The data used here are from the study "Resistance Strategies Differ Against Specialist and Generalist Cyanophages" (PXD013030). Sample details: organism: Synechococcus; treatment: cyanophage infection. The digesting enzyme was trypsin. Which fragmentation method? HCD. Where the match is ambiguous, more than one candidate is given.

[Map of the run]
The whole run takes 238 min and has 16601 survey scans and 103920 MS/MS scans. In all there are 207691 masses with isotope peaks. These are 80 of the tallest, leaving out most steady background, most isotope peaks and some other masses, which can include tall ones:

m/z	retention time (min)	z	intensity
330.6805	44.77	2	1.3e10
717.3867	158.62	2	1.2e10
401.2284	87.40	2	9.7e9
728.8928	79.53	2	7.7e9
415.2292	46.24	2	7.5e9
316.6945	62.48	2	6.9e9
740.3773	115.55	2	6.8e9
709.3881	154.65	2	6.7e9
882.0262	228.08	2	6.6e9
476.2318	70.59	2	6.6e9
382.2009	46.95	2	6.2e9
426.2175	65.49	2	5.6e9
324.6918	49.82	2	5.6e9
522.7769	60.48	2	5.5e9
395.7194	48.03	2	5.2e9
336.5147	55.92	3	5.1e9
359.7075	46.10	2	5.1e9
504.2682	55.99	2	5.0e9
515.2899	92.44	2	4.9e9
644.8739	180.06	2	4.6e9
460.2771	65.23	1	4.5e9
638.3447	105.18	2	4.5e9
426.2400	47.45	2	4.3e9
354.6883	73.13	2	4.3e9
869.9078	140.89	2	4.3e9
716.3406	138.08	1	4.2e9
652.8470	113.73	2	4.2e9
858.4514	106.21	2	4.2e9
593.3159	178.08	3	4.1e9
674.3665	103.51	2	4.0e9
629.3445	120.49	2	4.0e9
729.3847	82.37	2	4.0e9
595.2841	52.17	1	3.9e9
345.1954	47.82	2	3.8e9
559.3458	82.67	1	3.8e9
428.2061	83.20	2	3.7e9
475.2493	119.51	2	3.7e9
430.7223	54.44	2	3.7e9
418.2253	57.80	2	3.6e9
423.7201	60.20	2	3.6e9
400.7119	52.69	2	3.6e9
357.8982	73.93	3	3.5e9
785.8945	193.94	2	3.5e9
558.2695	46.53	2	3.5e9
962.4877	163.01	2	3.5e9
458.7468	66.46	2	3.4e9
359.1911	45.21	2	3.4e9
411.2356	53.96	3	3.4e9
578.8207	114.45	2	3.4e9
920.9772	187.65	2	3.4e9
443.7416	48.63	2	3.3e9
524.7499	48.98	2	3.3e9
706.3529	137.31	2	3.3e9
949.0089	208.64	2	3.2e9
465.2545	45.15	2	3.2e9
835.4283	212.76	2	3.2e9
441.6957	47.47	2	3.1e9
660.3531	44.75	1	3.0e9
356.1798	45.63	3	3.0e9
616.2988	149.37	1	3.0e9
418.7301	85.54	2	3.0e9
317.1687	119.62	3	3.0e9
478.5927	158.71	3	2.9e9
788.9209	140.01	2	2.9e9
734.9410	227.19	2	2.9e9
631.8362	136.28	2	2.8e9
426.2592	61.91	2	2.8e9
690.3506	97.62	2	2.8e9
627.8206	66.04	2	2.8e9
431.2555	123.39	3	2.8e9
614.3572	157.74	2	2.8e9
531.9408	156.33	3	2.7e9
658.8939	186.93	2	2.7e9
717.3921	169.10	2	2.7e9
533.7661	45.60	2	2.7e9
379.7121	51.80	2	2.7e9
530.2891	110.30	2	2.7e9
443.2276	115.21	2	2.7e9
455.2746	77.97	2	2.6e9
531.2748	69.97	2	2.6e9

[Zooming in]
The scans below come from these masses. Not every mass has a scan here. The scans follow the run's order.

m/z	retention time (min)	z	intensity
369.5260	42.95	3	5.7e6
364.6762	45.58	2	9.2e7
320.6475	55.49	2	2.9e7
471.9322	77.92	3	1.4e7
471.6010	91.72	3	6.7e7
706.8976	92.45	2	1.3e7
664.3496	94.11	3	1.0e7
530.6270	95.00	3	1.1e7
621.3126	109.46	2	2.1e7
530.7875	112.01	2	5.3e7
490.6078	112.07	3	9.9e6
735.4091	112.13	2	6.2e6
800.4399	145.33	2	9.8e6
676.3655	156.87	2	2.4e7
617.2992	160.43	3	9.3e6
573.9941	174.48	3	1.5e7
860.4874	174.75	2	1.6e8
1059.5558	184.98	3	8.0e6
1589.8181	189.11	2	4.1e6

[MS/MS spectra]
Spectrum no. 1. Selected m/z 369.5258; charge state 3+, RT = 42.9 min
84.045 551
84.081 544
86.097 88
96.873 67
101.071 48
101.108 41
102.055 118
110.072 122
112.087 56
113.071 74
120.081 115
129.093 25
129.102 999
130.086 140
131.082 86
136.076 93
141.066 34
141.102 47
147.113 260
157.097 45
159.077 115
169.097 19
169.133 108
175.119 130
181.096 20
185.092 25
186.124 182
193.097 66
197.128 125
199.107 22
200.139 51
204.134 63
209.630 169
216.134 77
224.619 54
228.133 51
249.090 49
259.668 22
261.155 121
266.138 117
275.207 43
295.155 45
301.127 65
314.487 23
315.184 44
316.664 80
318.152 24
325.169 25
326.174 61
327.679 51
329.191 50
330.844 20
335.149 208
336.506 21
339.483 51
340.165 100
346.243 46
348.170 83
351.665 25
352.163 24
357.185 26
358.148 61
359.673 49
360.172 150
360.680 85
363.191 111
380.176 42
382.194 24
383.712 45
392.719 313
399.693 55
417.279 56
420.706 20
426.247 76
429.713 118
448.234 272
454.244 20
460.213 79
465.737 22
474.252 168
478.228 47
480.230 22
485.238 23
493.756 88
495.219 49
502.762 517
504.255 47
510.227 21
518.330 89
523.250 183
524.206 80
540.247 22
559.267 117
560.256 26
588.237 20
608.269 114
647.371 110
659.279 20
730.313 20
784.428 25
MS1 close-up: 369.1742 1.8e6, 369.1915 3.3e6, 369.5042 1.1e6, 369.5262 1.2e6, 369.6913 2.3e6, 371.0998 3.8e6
Fragment annotation: 147.11 [y1 +K], 275.21 [y2 +K], 346.24 [y3 +A], 417.28 [y4 +A], 518.33 [y5 +T], 259.67 [y5 2+], 647.37 [y6 +E], 784.43 [y7 +H], 392.72 [y7 2+], 474.25 [y8 2+ +Y], 502.76 [y9 2+ +G], 159.08 [b2 +TG], 588.24 [b5 +YHE], 480.23 [b9 2+], 129.10 [y1-H2O], 130.09 [y1-NH3], 315.18 [y6-H2O 2+], 383.71 [y7-H2O 2+], 465.74 [y8-NH3 2+], 493.76 [y9-H2O 2+], 141.07 [b2-H2O], 131.08 [a2], 363.19 [p-H2O 3+], 358.15 [int GYH], 84.05 [imm. E-H2O], 84.08 [imm. K-NH3], 101.11 [imm. K], 102.06 [imm. E], 110.07 [imm. H], 136.08 [imm. Y]
Suggested sequence: TGYHETAAKK selected as M+1
Posterior probability: 99%

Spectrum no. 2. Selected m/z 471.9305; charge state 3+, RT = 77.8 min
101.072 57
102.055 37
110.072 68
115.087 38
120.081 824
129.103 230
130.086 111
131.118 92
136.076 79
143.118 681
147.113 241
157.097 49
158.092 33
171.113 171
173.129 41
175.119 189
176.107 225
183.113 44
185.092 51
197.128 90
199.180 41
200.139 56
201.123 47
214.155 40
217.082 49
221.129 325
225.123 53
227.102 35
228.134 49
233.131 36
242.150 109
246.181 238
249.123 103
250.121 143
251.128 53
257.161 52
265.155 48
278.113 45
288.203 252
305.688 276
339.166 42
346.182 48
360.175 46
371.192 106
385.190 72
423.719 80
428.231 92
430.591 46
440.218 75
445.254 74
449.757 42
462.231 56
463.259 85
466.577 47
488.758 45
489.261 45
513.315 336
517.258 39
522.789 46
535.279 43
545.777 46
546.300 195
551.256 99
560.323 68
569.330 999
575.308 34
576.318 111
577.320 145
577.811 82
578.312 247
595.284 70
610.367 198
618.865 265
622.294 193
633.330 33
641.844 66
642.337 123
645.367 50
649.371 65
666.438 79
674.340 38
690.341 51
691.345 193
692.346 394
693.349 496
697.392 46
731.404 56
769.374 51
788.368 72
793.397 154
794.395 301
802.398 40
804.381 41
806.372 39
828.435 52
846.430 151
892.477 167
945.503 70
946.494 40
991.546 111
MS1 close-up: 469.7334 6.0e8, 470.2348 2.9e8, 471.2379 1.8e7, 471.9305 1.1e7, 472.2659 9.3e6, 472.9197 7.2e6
Fragment annotation: 147.11 [y1 +K], 731.40 [y6], 846.43 [y7 +N[+0.9840]], 423.72 [y7 2+], 945.50 [y8 +V], 522.79 [y9 2+ +V], 242.15 [b2 +IQ], 129.10 [y1-H2O], 130.09 [y1-NH3], 577.81 [y10-H2O 2+], 641.84 [y11-H2O 2+], 642.34 [y11-NH3 2+], 225.12 [b2-NH3], 214.16 [a2], 101.07 [imm. Q], 102.06 [imm. E]
Suggested sequence: IQQVVN[+0.9840]ELRGEK
Posterior probability: 80%

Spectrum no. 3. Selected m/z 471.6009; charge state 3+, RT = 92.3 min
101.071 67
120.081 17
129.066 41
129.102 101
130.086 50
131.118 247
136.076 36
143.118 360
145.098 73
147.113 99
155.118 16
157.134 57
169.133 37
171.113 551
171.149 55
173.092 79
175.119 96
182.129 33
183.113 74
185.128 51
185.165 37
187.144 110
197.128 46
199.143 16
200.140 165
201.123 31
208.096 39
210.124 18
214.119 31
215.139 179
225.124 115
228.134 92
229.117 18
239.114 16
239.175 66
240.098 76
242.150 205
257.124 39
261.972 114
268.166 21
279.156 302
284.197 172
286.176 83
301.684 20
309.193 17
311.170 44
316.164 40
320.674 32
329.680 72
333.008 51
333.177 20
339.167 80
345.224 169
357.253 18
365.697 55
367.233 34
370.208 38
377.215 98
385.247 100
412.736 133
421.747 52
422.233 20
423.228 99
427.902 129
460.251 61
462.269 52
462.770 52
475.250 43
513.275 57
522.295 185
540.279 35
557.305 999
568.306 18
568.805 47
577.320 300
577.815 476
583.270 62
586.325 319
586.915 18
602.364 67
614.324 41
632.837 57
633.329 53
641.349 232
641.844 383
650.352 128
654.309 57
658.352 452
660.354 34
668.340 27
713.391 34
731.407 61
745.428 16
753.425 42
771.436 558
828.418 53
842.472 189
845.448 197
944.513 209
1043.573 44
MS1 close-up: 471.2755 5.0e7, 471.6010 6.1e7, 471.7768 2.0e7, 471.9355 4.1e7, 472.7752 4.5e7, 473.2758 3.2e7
Fragment annotation: 147.11 [y1 +K], 333.18 [y3 +GE], 602.36 [y5 +LR], 301.68 [y5 2+], 731.41 [y6 +E], 845.45 [y7 +N], 423.23 [y7 2+], 944.51 [y8 +V], 522.30 [y9 2+ +V], 586.33 [y10 2+ +Q], 650.35 [y11 2+ +Q], 242.15 [b2 +IQ], 370.21 [b3 +Q], 129.10 [y1-H2O], 130.09 [y1-NH3], 713.39 [y6-H2O], 828.42 [y7-NH3], 577.32 [y10-H2O 2+], 577.82 [y10-NH3 2+], 641.35 [y11-H2O 2+], 641.84 [y11-NH3 2+], 225.12 [b2-NH3], 513.28 [int NELR], 101.07 [imm. Q]
Suggested sequence: IQQVVNELRGEK
Posterior probability: 99%

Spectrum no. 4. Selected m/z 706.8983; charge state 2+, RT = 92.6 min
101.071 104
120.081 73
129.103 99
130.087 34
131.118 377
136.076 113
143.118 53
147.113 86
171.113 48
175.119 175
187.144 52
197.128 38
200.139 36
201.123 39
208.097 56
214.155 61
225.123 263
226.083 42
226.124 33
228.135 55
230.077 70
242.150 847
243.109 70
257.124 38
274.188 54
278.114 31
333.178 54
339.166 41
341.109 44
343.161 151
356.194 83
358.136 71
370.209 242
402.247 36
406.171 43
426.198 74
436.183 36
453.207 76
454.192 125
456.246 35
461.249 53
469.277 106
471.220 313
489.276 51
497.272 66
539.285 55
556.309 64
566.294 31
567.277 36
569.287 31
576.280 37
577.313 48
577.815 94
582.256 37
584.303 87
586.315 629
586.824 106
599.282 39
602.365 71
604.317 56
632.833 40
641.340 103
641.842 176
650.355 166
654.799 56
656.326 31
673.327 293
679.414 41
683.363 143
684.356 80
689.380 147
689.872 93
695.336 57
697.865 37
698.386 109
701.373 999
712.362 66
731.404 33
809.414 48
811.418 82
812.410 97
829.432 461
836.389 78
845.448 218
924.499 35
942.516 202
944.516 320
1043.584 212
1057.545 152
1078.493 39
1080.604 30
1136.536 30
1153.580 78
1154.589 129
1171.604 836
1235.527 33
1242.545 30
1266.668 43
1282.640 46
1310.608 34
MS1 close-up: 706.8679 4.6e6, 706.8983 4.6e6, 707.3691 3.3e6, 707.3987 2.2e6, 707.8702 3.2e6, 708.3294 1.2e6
Same neutral mass as scan 3, at another charge and at about the same time. Recurring here: scan 3's b3, y1, y3, y5, y6, y7, y8 and y11 2+.
Fragment annotation: 147.11 [y1 +K], 333.18 [y3 +GE], 489.28 [y4 +R], 602.37 [y5 +L], 731.40 [y6 +E], 845.45 [y7 +N], 944.52 [y8 +V], 1043.58 [y9 +V], 650.36 [y11 2+ +QQ], 242.15 [b2 +IQ], 370.21 [b3 +Q], 469.28 [b4 +V], 1080.60 [b9], 1266.67 [b11 +GE], 129.10 [y1-H2O], 130.09 [y1-NH3], 577.31 [y10-H2O 2+], 577.82 [y10-NH3 2+], 641.34 [y11-H2O 2+], 641.84 [y11-NH3 2+], 225.12 [b2-NH3], 214.16 [a2], 698.39 [p-NH3 2+], 343.16 [int VNE], 356.19 [int QQV], 456.25 [int VNEL], 101.07 [imm. Q], 226.12 [b2-NH3 iso1]
Suggested sequence: IQQVVNELRGEK
Posterior probability: 99%

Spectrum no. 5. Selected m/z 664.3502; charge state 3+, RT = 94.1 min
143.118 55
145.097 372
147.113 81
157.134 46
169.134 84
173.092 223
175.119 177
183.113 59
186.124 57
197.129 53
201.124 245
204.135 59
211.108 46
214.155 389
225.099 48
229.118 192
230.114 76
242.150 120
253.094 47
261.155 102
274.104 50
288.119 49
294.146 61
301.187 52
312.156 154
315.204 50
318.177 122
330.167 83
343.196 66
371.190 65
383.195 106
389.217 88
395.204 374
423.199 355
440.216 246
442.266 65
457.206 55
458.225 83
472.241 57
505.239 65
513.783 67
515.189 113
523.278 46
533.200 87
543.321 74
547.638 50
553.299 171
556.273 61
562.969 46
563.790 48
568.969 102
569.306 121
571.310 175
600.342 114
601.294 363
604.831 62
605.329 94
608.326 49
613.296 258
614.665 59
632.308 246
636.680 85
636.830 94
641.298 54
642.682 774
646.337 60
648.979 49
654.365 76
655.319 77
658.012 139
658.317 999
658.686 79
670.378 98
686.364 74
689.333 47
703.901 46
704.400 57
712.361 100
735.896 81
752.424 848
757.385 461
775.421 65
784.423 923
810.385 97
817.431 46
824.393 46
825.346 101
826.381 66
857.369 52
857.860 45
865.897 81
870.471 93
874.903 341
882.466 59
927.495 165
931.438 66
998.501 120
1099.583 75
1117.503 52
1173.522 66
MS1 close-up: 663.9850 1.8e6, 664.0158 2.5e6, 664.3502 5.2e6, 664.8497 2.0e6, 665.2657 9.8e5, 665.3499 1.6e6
Fragment annotation: 175.12 [y1 +R], 608.33 [y10 2+], 636.83 [y11 2+ +G], 686.36 [y12 2+ +V], 735.90 [y13 2+ +V], 784.42 [y14 2+ +P], 568.97 [y15 3+ +H], 423.20 [b4], 775.42 [b8], 604.83 [y11-CH4SO 2+], 654.37 [y12-CH4SO 2+], 703.90 [y13-CH4SO 2+], 752.42 [y14-CH4SO 2+], 143.12 [a2], 395.20 [a4], 642.68 [p-CH4SO 3+], 658.01 [p-H2O 3+], 569.31 [y15 3+ iso1], 605.33 [y11-CH4SO 2+ iso1], 704.40 [y13-CH4SO 2+ iso1]
Suggested sequence: LGDHPVVGPVGM[+15.9949]QELNRR selected as M+1
Posterior probability: 85%

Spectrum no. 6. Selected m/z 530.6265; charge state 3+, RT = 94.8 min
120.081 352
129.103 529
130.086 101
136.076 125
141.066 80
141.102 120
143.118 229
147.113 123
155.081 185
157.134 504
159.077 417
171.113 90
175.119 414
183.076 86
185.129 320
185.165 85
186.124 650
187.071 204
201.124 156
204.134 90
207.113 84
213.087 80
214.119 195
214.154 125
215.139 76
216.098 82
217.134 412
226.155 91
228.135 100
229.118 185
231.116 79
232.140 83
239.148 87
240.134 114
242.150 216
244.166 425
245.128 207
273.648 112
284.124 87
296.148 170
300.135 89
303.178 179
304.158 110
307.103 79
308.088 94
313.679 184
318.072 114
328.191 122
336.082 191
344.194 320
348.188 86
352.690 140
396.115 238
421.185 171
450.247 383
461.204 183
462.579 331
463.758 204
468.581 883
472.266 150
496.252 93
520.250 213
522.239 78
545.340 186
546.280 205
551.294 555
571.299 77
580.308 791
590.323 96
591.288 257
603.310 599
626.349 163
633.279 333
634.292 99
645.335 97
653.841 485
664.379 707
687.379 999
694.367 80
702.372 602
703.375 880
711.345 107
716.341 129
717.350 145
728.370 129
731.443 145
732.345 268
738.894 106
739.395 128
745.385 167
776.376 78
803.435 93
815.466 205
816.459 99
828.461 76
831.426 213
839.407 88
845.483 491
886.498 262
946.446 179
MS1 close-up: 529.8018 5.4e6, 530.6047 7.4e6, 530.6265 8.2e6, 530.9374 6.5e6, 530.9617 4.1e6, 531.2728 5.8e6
Fragment annotation: 147.11 [y1 +K], 204.13 [y2 +G], 348.19 [y4 +GS], 273.65 [y6 2+ +PT], 603.31 [y7 +G], 702.37 [y8 +V], 815.47 [y9 +L], 886.50 [y10 +A], 703.38 [y15 2+], 738.89 [y16 2+ +A], 185.13 [b2 +IA], 352.69 [b7 2+], 129.10 [y1-H2O], 130.09 [y1-NH3], 186.12 [y2-H2O], 694.37 [y15-H2O 2+], 157.13 [a2], 284.12 [int PGE], 421.19 [int PGEH], 520.25 [int PGEHV], 591.29 [int PGEHVA], 739.40 [y16 2+ iso1]
Suggested sequence: IAPGEHVALVGPTGSGK
Posterior probability: 99%

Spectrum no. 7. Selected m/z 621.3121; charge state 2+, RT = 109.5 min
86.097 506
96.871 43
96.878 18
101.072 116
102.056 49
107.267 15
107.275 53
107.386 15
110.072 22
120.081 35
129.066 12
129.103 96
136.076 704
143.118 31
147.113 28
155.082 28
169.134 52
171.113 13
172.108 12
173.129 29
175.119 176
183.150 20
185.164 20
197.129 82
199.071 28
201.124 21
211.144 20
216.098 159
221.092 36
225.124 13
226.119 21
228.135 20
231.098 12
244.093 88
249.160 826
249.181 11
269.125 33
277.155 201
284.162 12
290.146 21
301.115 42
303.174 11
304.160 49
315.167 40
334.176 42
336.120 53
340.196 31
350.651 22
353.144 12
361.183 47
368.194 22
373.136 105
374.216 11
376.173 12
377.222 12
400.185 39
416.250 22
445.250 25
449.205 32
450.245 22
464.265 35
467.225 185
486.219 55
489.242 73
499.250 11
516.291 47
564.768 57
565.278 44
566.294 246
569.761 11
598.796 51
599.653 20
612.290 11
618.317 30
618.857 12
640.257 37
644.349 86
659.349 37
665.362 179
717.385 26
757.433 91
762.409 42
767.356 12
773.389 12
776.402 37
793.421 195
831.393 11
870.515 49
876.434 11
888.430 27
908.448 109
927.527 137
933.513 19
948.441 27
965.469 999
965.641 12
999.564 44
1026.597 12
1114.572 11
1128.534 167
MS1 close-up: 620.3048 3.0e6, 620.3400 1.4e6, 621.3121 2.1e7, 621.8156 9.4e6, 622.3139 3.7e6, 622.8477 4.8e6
Fragment annotation: 175.12 [y1 +R], 304.16 [y2 +E], 467.23 [y3 +Y], 566.29 [y4 +V], 665.36 [y5 +V], 793.42 [y6 +Q], 908.45 [y7 +D], 965.47 [y8 +G], 1128.53 [y9 +Y], 564.77 [y9 2+], 277.16 [b2 +LY], 334.18 [b3 +G], 449.21 [b4 +D], 948.44 [y8-NH3], 249.16 [a2], 216.10 [int DQ-CO], 221.09 [int YG], 228.14 [int QV], 244.09 [int DQ], 301.12 [int GDQ], 336.12 [int YGD], 400.19 [int GDQV], 86.10 [imm. L/I], 101.07 [imm. Q], 102.06 [imm. E], 136.08 [imm. Y]
Suggested sequence: LYGDQVVYER
Posterior probability: 99%

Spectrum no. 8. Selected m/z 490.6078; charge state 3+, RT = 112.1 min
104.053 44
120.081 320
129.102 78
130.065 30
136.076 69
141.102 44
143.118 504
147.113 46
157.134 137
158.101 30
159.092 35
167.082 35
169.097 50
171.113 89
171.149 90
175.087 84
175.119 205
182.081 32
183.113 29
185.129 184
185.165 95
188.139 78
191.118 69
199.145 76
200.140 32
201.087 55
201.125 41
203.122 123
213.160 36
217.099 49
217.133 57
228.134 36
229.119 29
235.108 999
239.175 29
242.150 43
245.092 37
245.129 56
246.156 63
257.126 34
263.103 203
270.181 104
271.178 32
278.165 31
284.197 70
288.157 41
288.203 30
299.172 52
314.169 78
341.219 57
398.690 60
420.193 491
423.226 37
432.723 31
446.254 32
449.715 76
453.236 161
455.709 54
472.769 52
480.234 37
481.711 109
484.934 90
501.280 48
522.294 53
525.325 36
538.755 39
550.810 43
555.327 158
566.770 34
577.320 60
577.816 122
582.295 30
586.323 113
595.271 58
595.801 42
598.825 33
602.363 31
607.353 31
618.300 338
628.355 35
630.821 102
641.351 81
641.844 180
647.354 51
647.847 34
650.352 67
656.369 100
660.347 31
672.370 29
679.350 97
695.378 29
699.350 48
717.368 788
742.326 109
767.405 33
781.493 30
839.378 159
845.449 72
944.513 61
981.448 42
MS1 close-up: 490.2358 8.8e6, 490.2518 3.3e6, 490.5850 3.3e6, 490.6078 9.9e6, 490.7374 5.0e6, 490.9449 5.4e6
Relative to scan 4, the neutral mass is about 57.02 Da heavier. Recurring here: that scan's y1, y5, y7, y8 and y11 2+. Moved by the same mass: scan 4's b2 to 299.17.
Fragment annotation: 147.11 [y1 +K], 602.36 [y5], 845.45 [y7 +NE], 423.23 [y7 2+], 944.51 [y8 +V], 472.77 [y8 2+], 522.29 [y9 2+ +V], 586.32 [y10 2+ +Q], 650.35 [y11 2+ +Q], 171.11 [b1 +[+57.0215]-I], 299.17 [b2 +Q], 129.10 [y1-H2O], 577.32 [y10-H2O 2+], 577.82 [y10-NH3 2+], 641.35 [y11-H2O 2+], 641.84 [y11-NH3 2+], 607.35 [b5-H2O], 143.12 [a1], 271.18 [a2], 484.93 [p-NH3 3+]
Suggested sequence: [+57.0215]-IQQVVNELRGEK
Posterior probability: 85%

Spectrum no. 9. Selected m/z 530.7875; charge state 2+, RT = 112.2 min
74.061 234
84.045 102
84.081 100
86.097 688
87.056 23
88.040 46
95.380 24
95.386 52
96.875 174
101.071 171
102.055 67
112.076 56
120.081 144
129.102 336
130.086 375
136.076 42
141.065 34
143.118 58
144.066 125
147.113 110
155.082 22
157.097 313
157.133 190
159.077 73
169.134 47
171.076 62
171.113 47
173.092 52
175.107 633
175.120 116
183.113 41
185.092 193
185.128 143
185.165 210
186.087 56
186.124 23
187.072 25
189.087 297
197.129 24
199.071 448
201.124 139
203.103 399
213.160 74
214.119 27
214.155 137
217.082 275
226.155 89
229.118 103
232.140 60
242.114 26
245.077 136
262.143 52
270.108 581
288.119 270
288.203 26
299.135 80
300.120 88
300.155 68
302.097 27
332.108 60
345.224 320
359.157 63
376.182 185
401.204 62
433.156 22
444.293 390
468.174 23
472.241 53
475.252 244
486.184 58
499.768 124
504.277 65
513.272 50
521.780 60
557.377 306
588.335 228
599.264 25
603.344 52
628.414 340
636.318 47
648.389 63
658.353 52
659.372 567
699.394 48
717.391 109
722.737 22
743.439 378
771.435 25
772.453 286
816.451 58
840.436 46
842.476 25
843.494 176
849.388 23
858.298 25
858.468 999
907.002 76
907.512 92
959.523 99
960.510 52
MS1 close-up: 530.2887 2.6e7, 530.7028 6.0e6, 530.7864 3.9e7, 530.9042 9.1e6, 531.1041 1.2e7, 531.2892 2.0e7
Fragment annotation: 175.12 [y1 +R], 288.20 [y2 +L], 345.22 [y3 +G], 444.29 [y4 +V], 557.38 [y5 +L], 628.41 [y6 +A], 743.44 [y7 +D], 858.47 [y8 +D], 959.52 [y9 +T], 203.10 [b2 +TT], 433.16 [b4 +DD], 185.09 [b2-H2O], 300.12 [b3-H2O], 486.18 [b5-H2O], 599.26 [b6-H2O], 74.06 [a1], 175.11 [a2], 521.78 [p-H2O 2+], 300.16 [int DAL], 302.10 [int DDA], 332.11 [int TDD], 86.10 [imm. L/I], 88.04 [imm. D]
Suggested sequence: TTDDALVGLR
Posterior probability: 99%
Probable second peptide in the scan: DTALAIVNDK, 2+, precursor 530.29. Ions: 147.11 [y1], 217.08 [b2], 288.12 [b3], 376.18 [y3], 401.20 [b4], 472.24 [b5], 475.25 [y4], 588.34 [y5], 659.37 [y6], 772.45 [y7], 843.49 [y8]

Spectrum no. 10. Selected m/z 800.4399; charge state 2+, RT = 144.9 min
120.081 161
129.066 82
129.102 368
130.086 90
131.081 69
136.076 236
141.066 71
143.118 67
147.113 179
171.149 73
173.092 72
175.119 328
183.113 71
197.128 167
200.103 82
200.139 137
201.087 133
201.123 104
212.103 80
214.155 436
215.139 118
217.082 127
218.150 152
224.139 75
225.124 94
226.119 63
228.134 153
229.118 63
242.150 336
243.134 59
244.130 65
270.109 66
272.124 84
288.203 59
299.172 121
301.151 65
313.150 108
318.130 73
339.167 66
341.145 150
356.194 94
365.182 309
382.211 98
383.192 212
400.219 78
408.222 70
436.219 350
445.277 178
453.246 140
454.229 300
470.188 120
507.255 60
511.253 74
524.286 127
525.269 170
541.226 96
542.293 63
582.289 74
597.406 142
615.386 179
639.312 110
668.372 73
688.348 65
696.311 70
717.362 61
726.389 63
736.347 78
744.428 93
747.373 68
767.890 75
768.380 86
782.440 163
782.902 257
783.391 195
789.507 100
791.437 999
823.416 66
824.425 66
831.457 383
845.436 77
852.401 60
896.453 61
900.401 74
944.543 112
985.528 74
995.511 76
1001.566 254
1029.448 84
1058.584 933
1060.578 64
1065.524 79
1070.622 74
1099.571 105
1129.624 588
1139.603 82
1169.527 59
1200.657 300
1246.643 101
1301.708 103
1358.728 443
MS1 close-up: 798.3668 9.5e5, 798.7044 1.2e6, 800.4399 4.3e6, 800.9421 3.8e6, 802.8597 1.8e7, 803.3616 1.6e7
Fragment annotation: 147.11 [y1 +K], 218.15 [y2 +A], 445.28 [y5 +GGI], 615.39 [y7 +GL], 744.43 [y8 +E], 831.46 [y9 +S], 944.54 [y10 +L], 1001.57 [y11 +G], 1058.58 [y12 +G], 1129.62 [y13 +A], 1200.66 [y14 +A], 1301.71 [y15 +T], 1358.73 [y16 +G], 242.15 [b2 +QL], 299.17 [b3 +G], 400.22 [b4 +T], 542.29 [b6 +AA], 129.10 [y1-H2O], 130.09 [y1-NH3], 200.14 [y2-H2O], 201.12 [y2-NH3], 224.14 [b2-H2O], 225.12 [b2-NH3], 382.21 [b4-H2O], 383.19 [b4-NH3], 453.25 [b5-H2O], 454.23 [b5-NH3], 524.29 [b6-H2O], 525.27 [b6-NH3], 582.29 [b7-NH3], 639.31 [b8-NH3], 214.16 [a2], 791.44 [p-H2O 2+], 129.07 [int AG], 173.09 [int TA], 200.10 [int AAG], 217.08 [int SE], 226.12 [int TAA-H2O], 228.13 [int GGL], 244.13 [int TAA], 301.15 [int GTAA]
Suggested sequence: QLGTAAGGLSEGLGGIAK
Posterior probability: 99%

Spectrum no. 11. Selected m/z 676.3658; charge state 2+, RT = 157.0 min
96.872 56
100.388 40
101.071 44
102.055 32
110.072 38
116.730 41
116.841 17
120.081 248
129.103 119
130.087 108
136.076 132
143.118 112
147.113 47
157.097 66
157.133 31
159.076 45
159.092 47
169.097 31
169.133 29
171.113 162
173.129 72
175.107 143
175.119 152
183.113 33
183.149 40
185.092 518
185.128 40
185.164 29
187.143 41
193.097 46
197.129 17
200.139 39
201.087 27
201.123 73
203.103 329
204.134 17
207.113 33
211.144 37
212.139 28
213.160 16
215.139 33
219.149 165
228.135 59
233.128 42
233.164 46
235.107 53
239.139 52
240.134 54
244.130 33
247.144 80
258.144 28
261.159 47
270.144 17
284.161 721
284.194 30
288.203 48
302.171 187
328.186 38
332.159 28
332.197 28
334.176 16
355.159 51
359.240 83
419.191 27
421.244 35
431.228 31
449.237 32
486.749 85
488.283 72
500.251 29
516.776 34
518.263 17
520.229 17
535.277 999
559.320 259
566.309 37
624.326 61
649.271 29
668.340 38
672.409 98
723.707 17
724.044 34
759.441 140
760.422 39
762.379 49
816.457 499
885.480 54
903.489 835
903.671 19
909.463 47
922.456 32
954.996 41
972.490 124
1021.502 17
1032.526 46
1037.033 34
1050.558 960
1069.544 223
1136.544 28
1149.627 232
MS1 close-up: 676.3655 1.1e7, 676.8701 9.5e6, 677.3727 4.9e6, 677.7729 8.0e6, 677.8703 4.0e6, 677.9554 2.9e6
Fragment annotation: 175.12 [y1 +R], 288.20 [y2 +I], 359.24 [y3 +A], 488.28 [y4 +E], 559.32 [y5 +A], 672.41 [y6 +I], 759.44 [y7 +S], 816.46 [y8 +G], 903.49 [y9 +S], 1050.56 [y10 +F], 1149.63 [y11 +V], 203.10 [b2 +TT], 302.17 [b3 +V], 449.24 [b4 +F], 885.48 [y9-H2O], 516.78 [y10-H2O 2+], 566.31 [y11-H2O 2+], 185.09 [b2-H2O], 284.16 [b3-H2O], 431.23 [b4-H2O], 518.26 [b5-H2O], 175.11 [a2], 421.24 [a4], 157.13 [int IA-CO], 173.13 [int TV-CO], 183.11 [int TV-H2O], 185.13 [int IA], 201.09 [int AE], 201.12 [int TV], 207.11 [int FS-CO], 219.15 [int VF-CO], 235.11 [int FS], 240.13 [int GSI-H2O], 247.14 [int VF], 258.14 [int GSI], 334.18 [int VFS], 102.06 [imm. E], 120.08 [imm. F]
Suggested sequence: TTVFSGSIAEAIR
Posterior probability: 99%

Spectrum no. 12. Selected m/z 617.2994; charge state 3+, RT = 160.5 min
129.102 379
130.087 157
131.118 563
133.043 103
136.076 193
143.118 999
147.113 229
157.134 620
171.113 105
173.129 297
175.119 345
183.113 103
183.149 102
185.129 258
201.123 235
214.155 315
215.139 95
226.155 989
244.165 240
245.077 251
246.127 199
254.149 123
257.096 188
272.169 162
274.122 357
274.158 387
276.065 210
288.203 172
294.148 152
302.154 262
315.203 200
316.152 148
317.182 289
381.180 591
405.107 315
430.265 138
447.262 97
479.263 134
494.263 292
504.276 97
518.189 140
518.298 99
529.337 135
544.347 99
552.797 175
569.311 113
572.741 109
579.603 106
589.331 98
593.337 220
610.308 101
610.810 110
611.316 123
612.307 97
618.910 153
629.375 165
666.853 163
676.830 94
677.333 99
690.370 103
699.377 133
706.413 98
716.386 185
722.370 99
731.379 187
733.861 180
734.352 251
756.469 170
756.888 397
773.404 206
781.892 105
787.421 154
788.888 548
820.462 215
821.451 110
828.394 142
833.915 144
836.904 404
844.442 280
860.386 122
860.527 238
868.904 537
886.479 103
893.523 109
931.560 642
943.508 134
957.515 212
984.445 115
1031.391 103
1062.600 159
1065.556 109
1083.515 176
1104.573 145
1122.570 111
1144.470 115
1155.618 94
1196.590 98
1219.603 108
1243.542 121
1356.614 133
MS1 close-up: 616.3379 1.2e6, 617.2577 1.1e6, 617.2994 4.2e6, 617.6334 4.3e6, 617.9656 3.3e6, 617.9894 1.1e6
Fragment annotation: 147.11 [y1 +K], 294.15 [y2 +M[+15.9949]], 381.18 [y3 +S], 494.26 [y4 +I], 593.34 [y5 +V], 706.41 [y6 +I], 820.46 [y7 +N], 957.52 [y8 +H], 479.26 [y8 2+], 1104.57 [y9 +F], 552.80 [y9 2+], 1219.60 [y10 +D], 610.31 [y10 2+], 666.85 [y11 2+ +L], 731.38 [y12 2+ +E], 788.89 [y13 2+ +D], 868.90 [y14 2+ +C[+57.0215]], 579.60 [y14 3+], 274.12 [b2 +IC[+57.0215]], 518.19 [b4 +DE], 1144.47 [b9], 572.74 [b9 2+], 1356.61 [b11 +IV], 129.10 [y1-H2O], 130.09 [y1-NH3], 317.18 [y3-CH4SO], 430.27 [y4-CH4SO], 529.34 [y5-CH4SO], 893.52 [y8-CH4SO], 447.26 [y8-CH4SO 2+], 1155.62 [y10-CH4SO], 699.38 [y12-CH4SO 2+], 722.37 [y12-H2O 2+], 756.89 [y13-CH4SO 2+], 836.90 [y14-CH4SO 2+], 860.39 [y14-NH3 2+], 246.13 [a2], 405.11 [int C[+57.0215]DE], 133.04 [imm. C(cam)], 610.81 [y10 2+ iso1], 611.32 [y10 2+ iso2]
Suggested sequence: IC[+57.0215]DELDFHNIVISM[+15.9949]K
Posterior probability: 99%

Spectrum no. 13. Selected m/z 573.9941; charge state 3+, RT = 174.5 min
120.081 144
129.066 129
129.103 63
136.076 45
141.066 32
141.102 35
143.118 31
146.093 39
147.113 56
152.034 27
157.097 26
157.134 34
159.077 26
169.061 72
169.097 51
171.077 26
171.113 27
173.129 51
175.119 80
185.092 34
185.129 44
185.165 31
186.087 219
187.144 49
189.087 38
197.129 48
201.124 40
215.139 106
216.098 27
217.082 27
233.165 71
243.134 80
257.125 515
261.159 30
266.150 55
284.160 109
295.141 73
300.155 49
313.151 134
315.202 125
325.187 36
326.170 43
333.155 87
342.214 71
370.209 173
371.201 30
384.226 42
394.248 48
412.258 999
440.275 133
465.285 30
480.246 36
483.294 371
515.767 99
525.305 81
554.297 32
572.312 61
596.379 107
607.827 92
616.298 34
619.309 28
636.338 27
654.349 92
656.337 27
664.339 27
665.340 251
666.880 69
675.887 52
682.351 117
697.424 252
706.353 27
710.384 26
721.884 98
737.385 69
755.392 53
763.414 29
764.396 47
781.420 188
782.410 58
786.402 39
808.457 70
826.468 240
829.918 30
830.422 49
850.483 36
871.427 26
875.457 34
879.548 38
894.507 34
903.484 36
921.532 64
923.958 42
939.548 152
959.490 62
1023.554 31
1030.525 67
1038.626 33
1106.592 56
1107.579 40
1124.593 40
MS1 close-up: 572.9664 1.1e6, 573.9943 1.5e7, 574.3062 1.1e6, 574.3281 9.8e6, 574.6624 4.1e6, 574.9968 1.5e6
Fragment annotation: 147.11 [y1 +K], 315.20 [y3 +PA], 412.26 [y4 +P], 483.29 [y5 +A], 596.38 [y6 +L], 697.42 [y7 +T], 826.47 [y8 +E], 939.55 [y9 +L], 1038.63 [y10 +V], 675.89 [y13 2+ +PSQ], 129.07 [b2 +AG], 257.13 [b3 +Q], 370.21 [b4 +L], 554.30 [b6 +PS], 682.35 [b7 +Q], 781.42 [b8 +V], 894.51 [b9 +L], 1023.55 [b10 +E], 1124.59 [b11 +T], 129.10 [y1-H2O], 201.12 [y2-NH3], 394.25 [y4-H2O], 808.46 [y8-H2O], 921.53 [y9-H2O], 666.88 [y13-H2O 2+], 664.34 [b7-H2O], 763.41 [b8-H2O], 764.40 [b8-NH3], 1106.59 [b11-H2O], 1107.58 [b11-NH3], 342.21 [a4], 141.10 [int AP-CO], 157.10 [int PS-CO], 157.13 [int LA-CO], 169.10 [int AP], 185.09 [int PS], 185.13 [int LA], 186.09 [int GQ], 187.14 [int TL-CO], 197.13 [int TL-H2O], 215.14 [int TL], 216.10 [int SQ], 243.13 [int LE], 266.15 [int APP], 295.14 [int PSQ-H2O], 313.15 [int PSQ], 525.31 [int PSQVL], 654.35 [int PSQVLE]
Suggested sequence: AGQLPSQVLETLAPPAK
Posterior probability: 99%

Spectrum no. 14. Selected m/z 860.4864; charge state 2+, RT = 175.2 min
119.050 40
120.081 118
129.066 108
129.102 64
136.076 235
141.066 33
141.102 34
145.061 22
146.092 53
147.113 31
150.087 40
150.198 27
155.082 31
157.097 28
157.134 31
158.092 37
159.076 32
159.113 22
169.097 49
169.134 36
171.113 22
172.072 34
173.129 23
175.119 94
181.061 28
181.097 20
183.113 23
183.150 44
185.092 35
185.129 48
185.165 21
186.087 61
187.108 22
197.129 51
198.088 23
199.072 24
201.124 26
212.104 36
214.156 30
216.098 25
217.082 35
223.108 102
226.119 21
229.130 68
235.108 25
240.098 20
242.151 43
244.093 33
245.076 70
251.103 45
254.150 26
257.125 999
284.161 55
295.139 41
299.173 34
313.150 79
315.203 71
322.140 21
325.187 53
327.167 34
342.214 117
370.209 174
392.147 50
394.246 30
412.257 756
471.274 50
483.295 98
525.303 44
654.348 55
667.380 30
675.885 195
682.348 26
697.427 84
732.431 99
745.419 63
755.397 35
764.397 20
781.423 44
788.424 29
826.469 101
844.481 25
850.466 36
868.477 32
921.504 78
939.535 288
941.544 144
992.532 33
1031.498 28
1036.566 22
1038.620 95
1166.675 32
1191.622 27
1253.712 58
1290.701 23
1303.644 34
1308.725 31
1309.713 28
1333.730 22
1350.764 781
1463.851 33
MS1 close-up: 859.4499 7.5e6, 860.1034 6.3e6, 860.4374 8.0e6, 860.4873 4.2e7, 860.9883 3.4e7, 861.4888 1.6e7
The same neutral mass as scan 13, at another charge. Recurring here: that scan's y1, y3, y4, y5, y7, y8, y10 and y13 2+.
Fragment annotation: 147.11 [y1 +K], 315.20 [y3 +PA], 412.26 [y4 +P], 483.30 [y5 +A], 697.43 [y7 +TL], 826.47 [y8 +E], 1038.62 [y10 +VL], 1166.68 [y11 +Q], 1253.71 [y12 +S], 1350.76 [y13 +P], 675.89 [y13 2+], 1463.85 [y14 +L], 732.43 [y14 2+], 129.07 [b2 +AG], 257.13 [b3 +Q], 370.21 [b4 +L], 682.35 [b7 +PSQ], 781.42 [b8 +V], 1308.73 [b13], 129.10 [y1-H2O], 201.12 [y2-NH3], 394.25 [y4-H2O], 1333.73 [y13-NH3], 667.38 [y13-NH3 2+], 240.10 [b3-NH3], 764.40 [b8-NH3], 1290.70 [b13-H2O], 229.13 [a3], 342.21 [a4], 141.10 [int AP-CO], 157.10 [int PS-CO], 157.13 [int LA-CO], 158.09 [int GQ-CO], 169.10 [int AP], 185.09 [int PS], 185.13 [int LA], 186.09 [int GQ], 198.09 [int SQ-H2O], 214.16 [int QL-CO], 216.10 [int SQ], 242.15 [int QL], 295.14 [int PSQ-H2O], 299.17 [int GQL], 313.15 [int PSQ], 525.30 [int PSQVL], 654.35 [int PSQVLE]
Suggested sequence: AGQLPSQVLETLAPPAK
Posterior probability: 99%

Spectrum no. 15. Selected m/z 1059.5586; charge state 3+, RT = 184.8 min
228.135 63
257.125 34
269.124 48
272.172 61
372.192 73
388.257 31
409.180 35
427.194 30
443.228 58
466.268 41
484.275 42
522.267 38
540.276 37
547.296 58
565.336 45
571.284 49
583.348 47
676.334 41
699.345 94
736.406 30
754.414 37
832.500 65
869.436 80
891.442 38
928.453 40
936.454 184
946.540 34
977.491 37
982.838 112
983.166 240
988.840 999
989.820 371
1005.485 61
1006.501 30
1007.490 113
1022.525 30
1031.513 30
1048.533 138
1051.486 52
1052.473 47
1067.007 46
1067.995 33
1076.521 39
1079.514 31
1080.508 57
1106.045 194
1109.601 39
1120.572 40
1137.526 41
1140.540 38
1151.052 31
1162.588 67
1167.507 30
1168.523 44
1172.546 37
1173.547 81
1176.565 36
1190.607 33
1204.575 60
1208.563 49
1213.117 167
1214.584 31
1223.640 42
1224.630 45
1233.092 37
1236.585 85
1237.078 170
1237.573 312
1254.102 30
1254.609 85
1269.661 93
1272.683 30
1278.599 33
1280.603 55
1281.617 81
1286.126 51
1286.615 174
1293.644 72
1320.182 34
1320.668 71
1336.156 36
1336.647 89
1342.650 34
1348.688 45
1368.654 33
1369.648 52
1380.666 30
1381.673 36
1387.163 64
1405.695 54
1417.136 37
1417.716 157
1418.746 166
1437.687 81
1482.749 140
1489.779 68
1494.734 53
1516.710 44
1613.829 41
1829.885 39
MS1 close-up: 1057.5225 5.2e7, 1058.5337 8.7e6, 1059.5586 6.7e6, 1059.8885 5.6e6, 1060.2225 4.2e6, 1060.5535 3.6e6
Fragment annotation: 388.26 [y4], 832.50 [y8], 946.54 [y9 +N], 1109.60 [y10 +Y], 1223.64 [y11 +N], 1613.83 [y14 +NYL], 1048.53 [y19 2+], 1106.05 [y20 2+ +N[+0.9840]], 1162.59 [y21 2+ +I], 1213.12 [y22 2+ +T], 1269.66 [y23 2+ +I], 1320.18 [y24 2+ +T], 1348.69 [y25 2+ +G], 1405.70 [y26 2+ +N], 1482.75 [y28 2+ +PG], 988.84 [y28 3+], 977.49 [b19 2+]
Suggested sequence: LVPGNGTITIN[+0.9840]GRPGDNYLNYNPAYIAAVK
Posterior probability: 90%

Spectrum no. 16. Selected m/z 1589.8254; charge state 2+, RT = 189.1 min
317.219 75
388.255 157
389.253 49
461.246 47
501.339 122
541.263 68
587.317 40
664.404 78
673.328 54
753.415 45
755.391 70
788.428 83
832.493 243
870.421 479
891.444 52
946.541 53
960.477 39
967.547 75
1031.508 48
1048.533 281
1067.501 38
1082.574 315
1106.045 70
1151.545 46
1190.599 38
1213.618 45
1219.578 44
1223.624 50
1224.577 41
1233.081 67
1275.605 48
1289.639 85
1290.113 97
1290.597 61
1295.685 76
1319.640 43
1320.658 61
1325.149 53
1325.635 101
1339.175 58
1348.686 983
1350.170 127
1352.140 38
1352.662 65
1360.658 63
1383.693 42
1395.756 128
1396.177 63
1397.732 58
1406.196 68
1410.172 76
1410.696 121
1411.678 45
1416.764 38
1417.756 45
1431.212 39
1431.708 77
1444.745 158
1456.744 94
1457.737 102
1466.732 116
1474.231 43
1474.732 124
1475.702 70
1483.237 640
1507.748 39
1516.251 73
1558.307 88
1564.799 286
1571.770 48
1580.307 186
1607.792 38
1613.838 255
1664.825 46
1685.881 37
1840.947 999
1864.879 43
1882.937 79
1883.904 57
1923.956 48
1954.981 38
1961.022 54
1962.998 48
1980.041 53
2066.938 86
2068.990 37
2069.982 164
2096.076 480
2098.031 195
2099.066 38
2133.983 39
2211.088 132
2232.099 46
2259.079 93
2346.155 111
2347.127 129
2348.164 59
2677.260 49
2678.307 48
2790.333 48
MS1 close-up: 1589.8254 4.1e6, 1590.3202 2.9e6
Fragment annotation: 317.22 [y3 +AVK], 388.26 [y4 +A], 501.34 [y5 +I], 664.40 [y6 +Y], 832.49 [y8 +PA], 946.54 [y9 +N], 1613.84 [y14], 1882.94 [y17 +PGD], 2096.08 [y19 +GR], 1048.53 [y19 2+], 2211.09 [y20 +N[+0.9840]], 1106.05 [y20 2+], 1348.69 [y25 2+], 1474.23 [y28-NH3 2+], 1457.74 [b28-NH3 2+], 1580.31 [p-NH3 2+], 587.32 [int PAYIAA], 1474.73 [y28-NH3 2+ iso1]
Suggested sequence: LVPGNGTITIN[+0.9840]GRPGDNYLNYNPAYIAAVK selected as M+2
Posterior probability: 65%

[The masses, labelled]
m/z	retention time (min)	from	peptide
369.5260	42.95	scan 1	TGYHETAAKK selected as M+1
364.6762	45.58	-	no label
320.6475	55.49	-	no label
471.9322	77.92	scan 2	IQQVVN[+0.9840]ELRGEK (uncertain)
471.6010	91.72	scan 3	IQQVVNELRGEK
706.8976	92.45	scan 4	IQQVVNELRGEK
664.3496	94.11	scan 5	LGDHPVVGPVGM[+15.9949]QELNRR selected as M+1
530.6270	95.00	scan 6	IAPGEHVALVGPTGSGK
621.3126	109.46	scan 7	LYGDQVVYER
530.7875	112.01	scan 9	TTDDALVGLR
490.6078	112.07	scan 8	[+57.0215]-IQQVVNELRGEK
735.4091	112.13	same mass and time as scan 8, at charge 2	[+57.0215]-IQQVVNELRGEK
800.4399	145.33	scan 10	QLGTAAGGLSEGLGGIAK
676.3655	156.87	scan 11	TTVFSGSIAEAIR
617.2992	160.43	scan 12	IC[+57.0215]DELDFHNIVISM[+15.9949]K
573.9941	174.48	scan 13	AGQLPSQVLETLAPPAK
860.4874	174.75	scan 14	AGQLPSQVLETLAPPAK
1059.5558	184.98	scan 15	LVPGNGTITIN[+0.9840]GRPGDNYLNYNPAYIAAVK
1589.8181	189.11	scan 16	LVPGNGTITIN[+0.9840]GRPGDNYLNYNPAYIAAVK selected as M+2 (uncertain)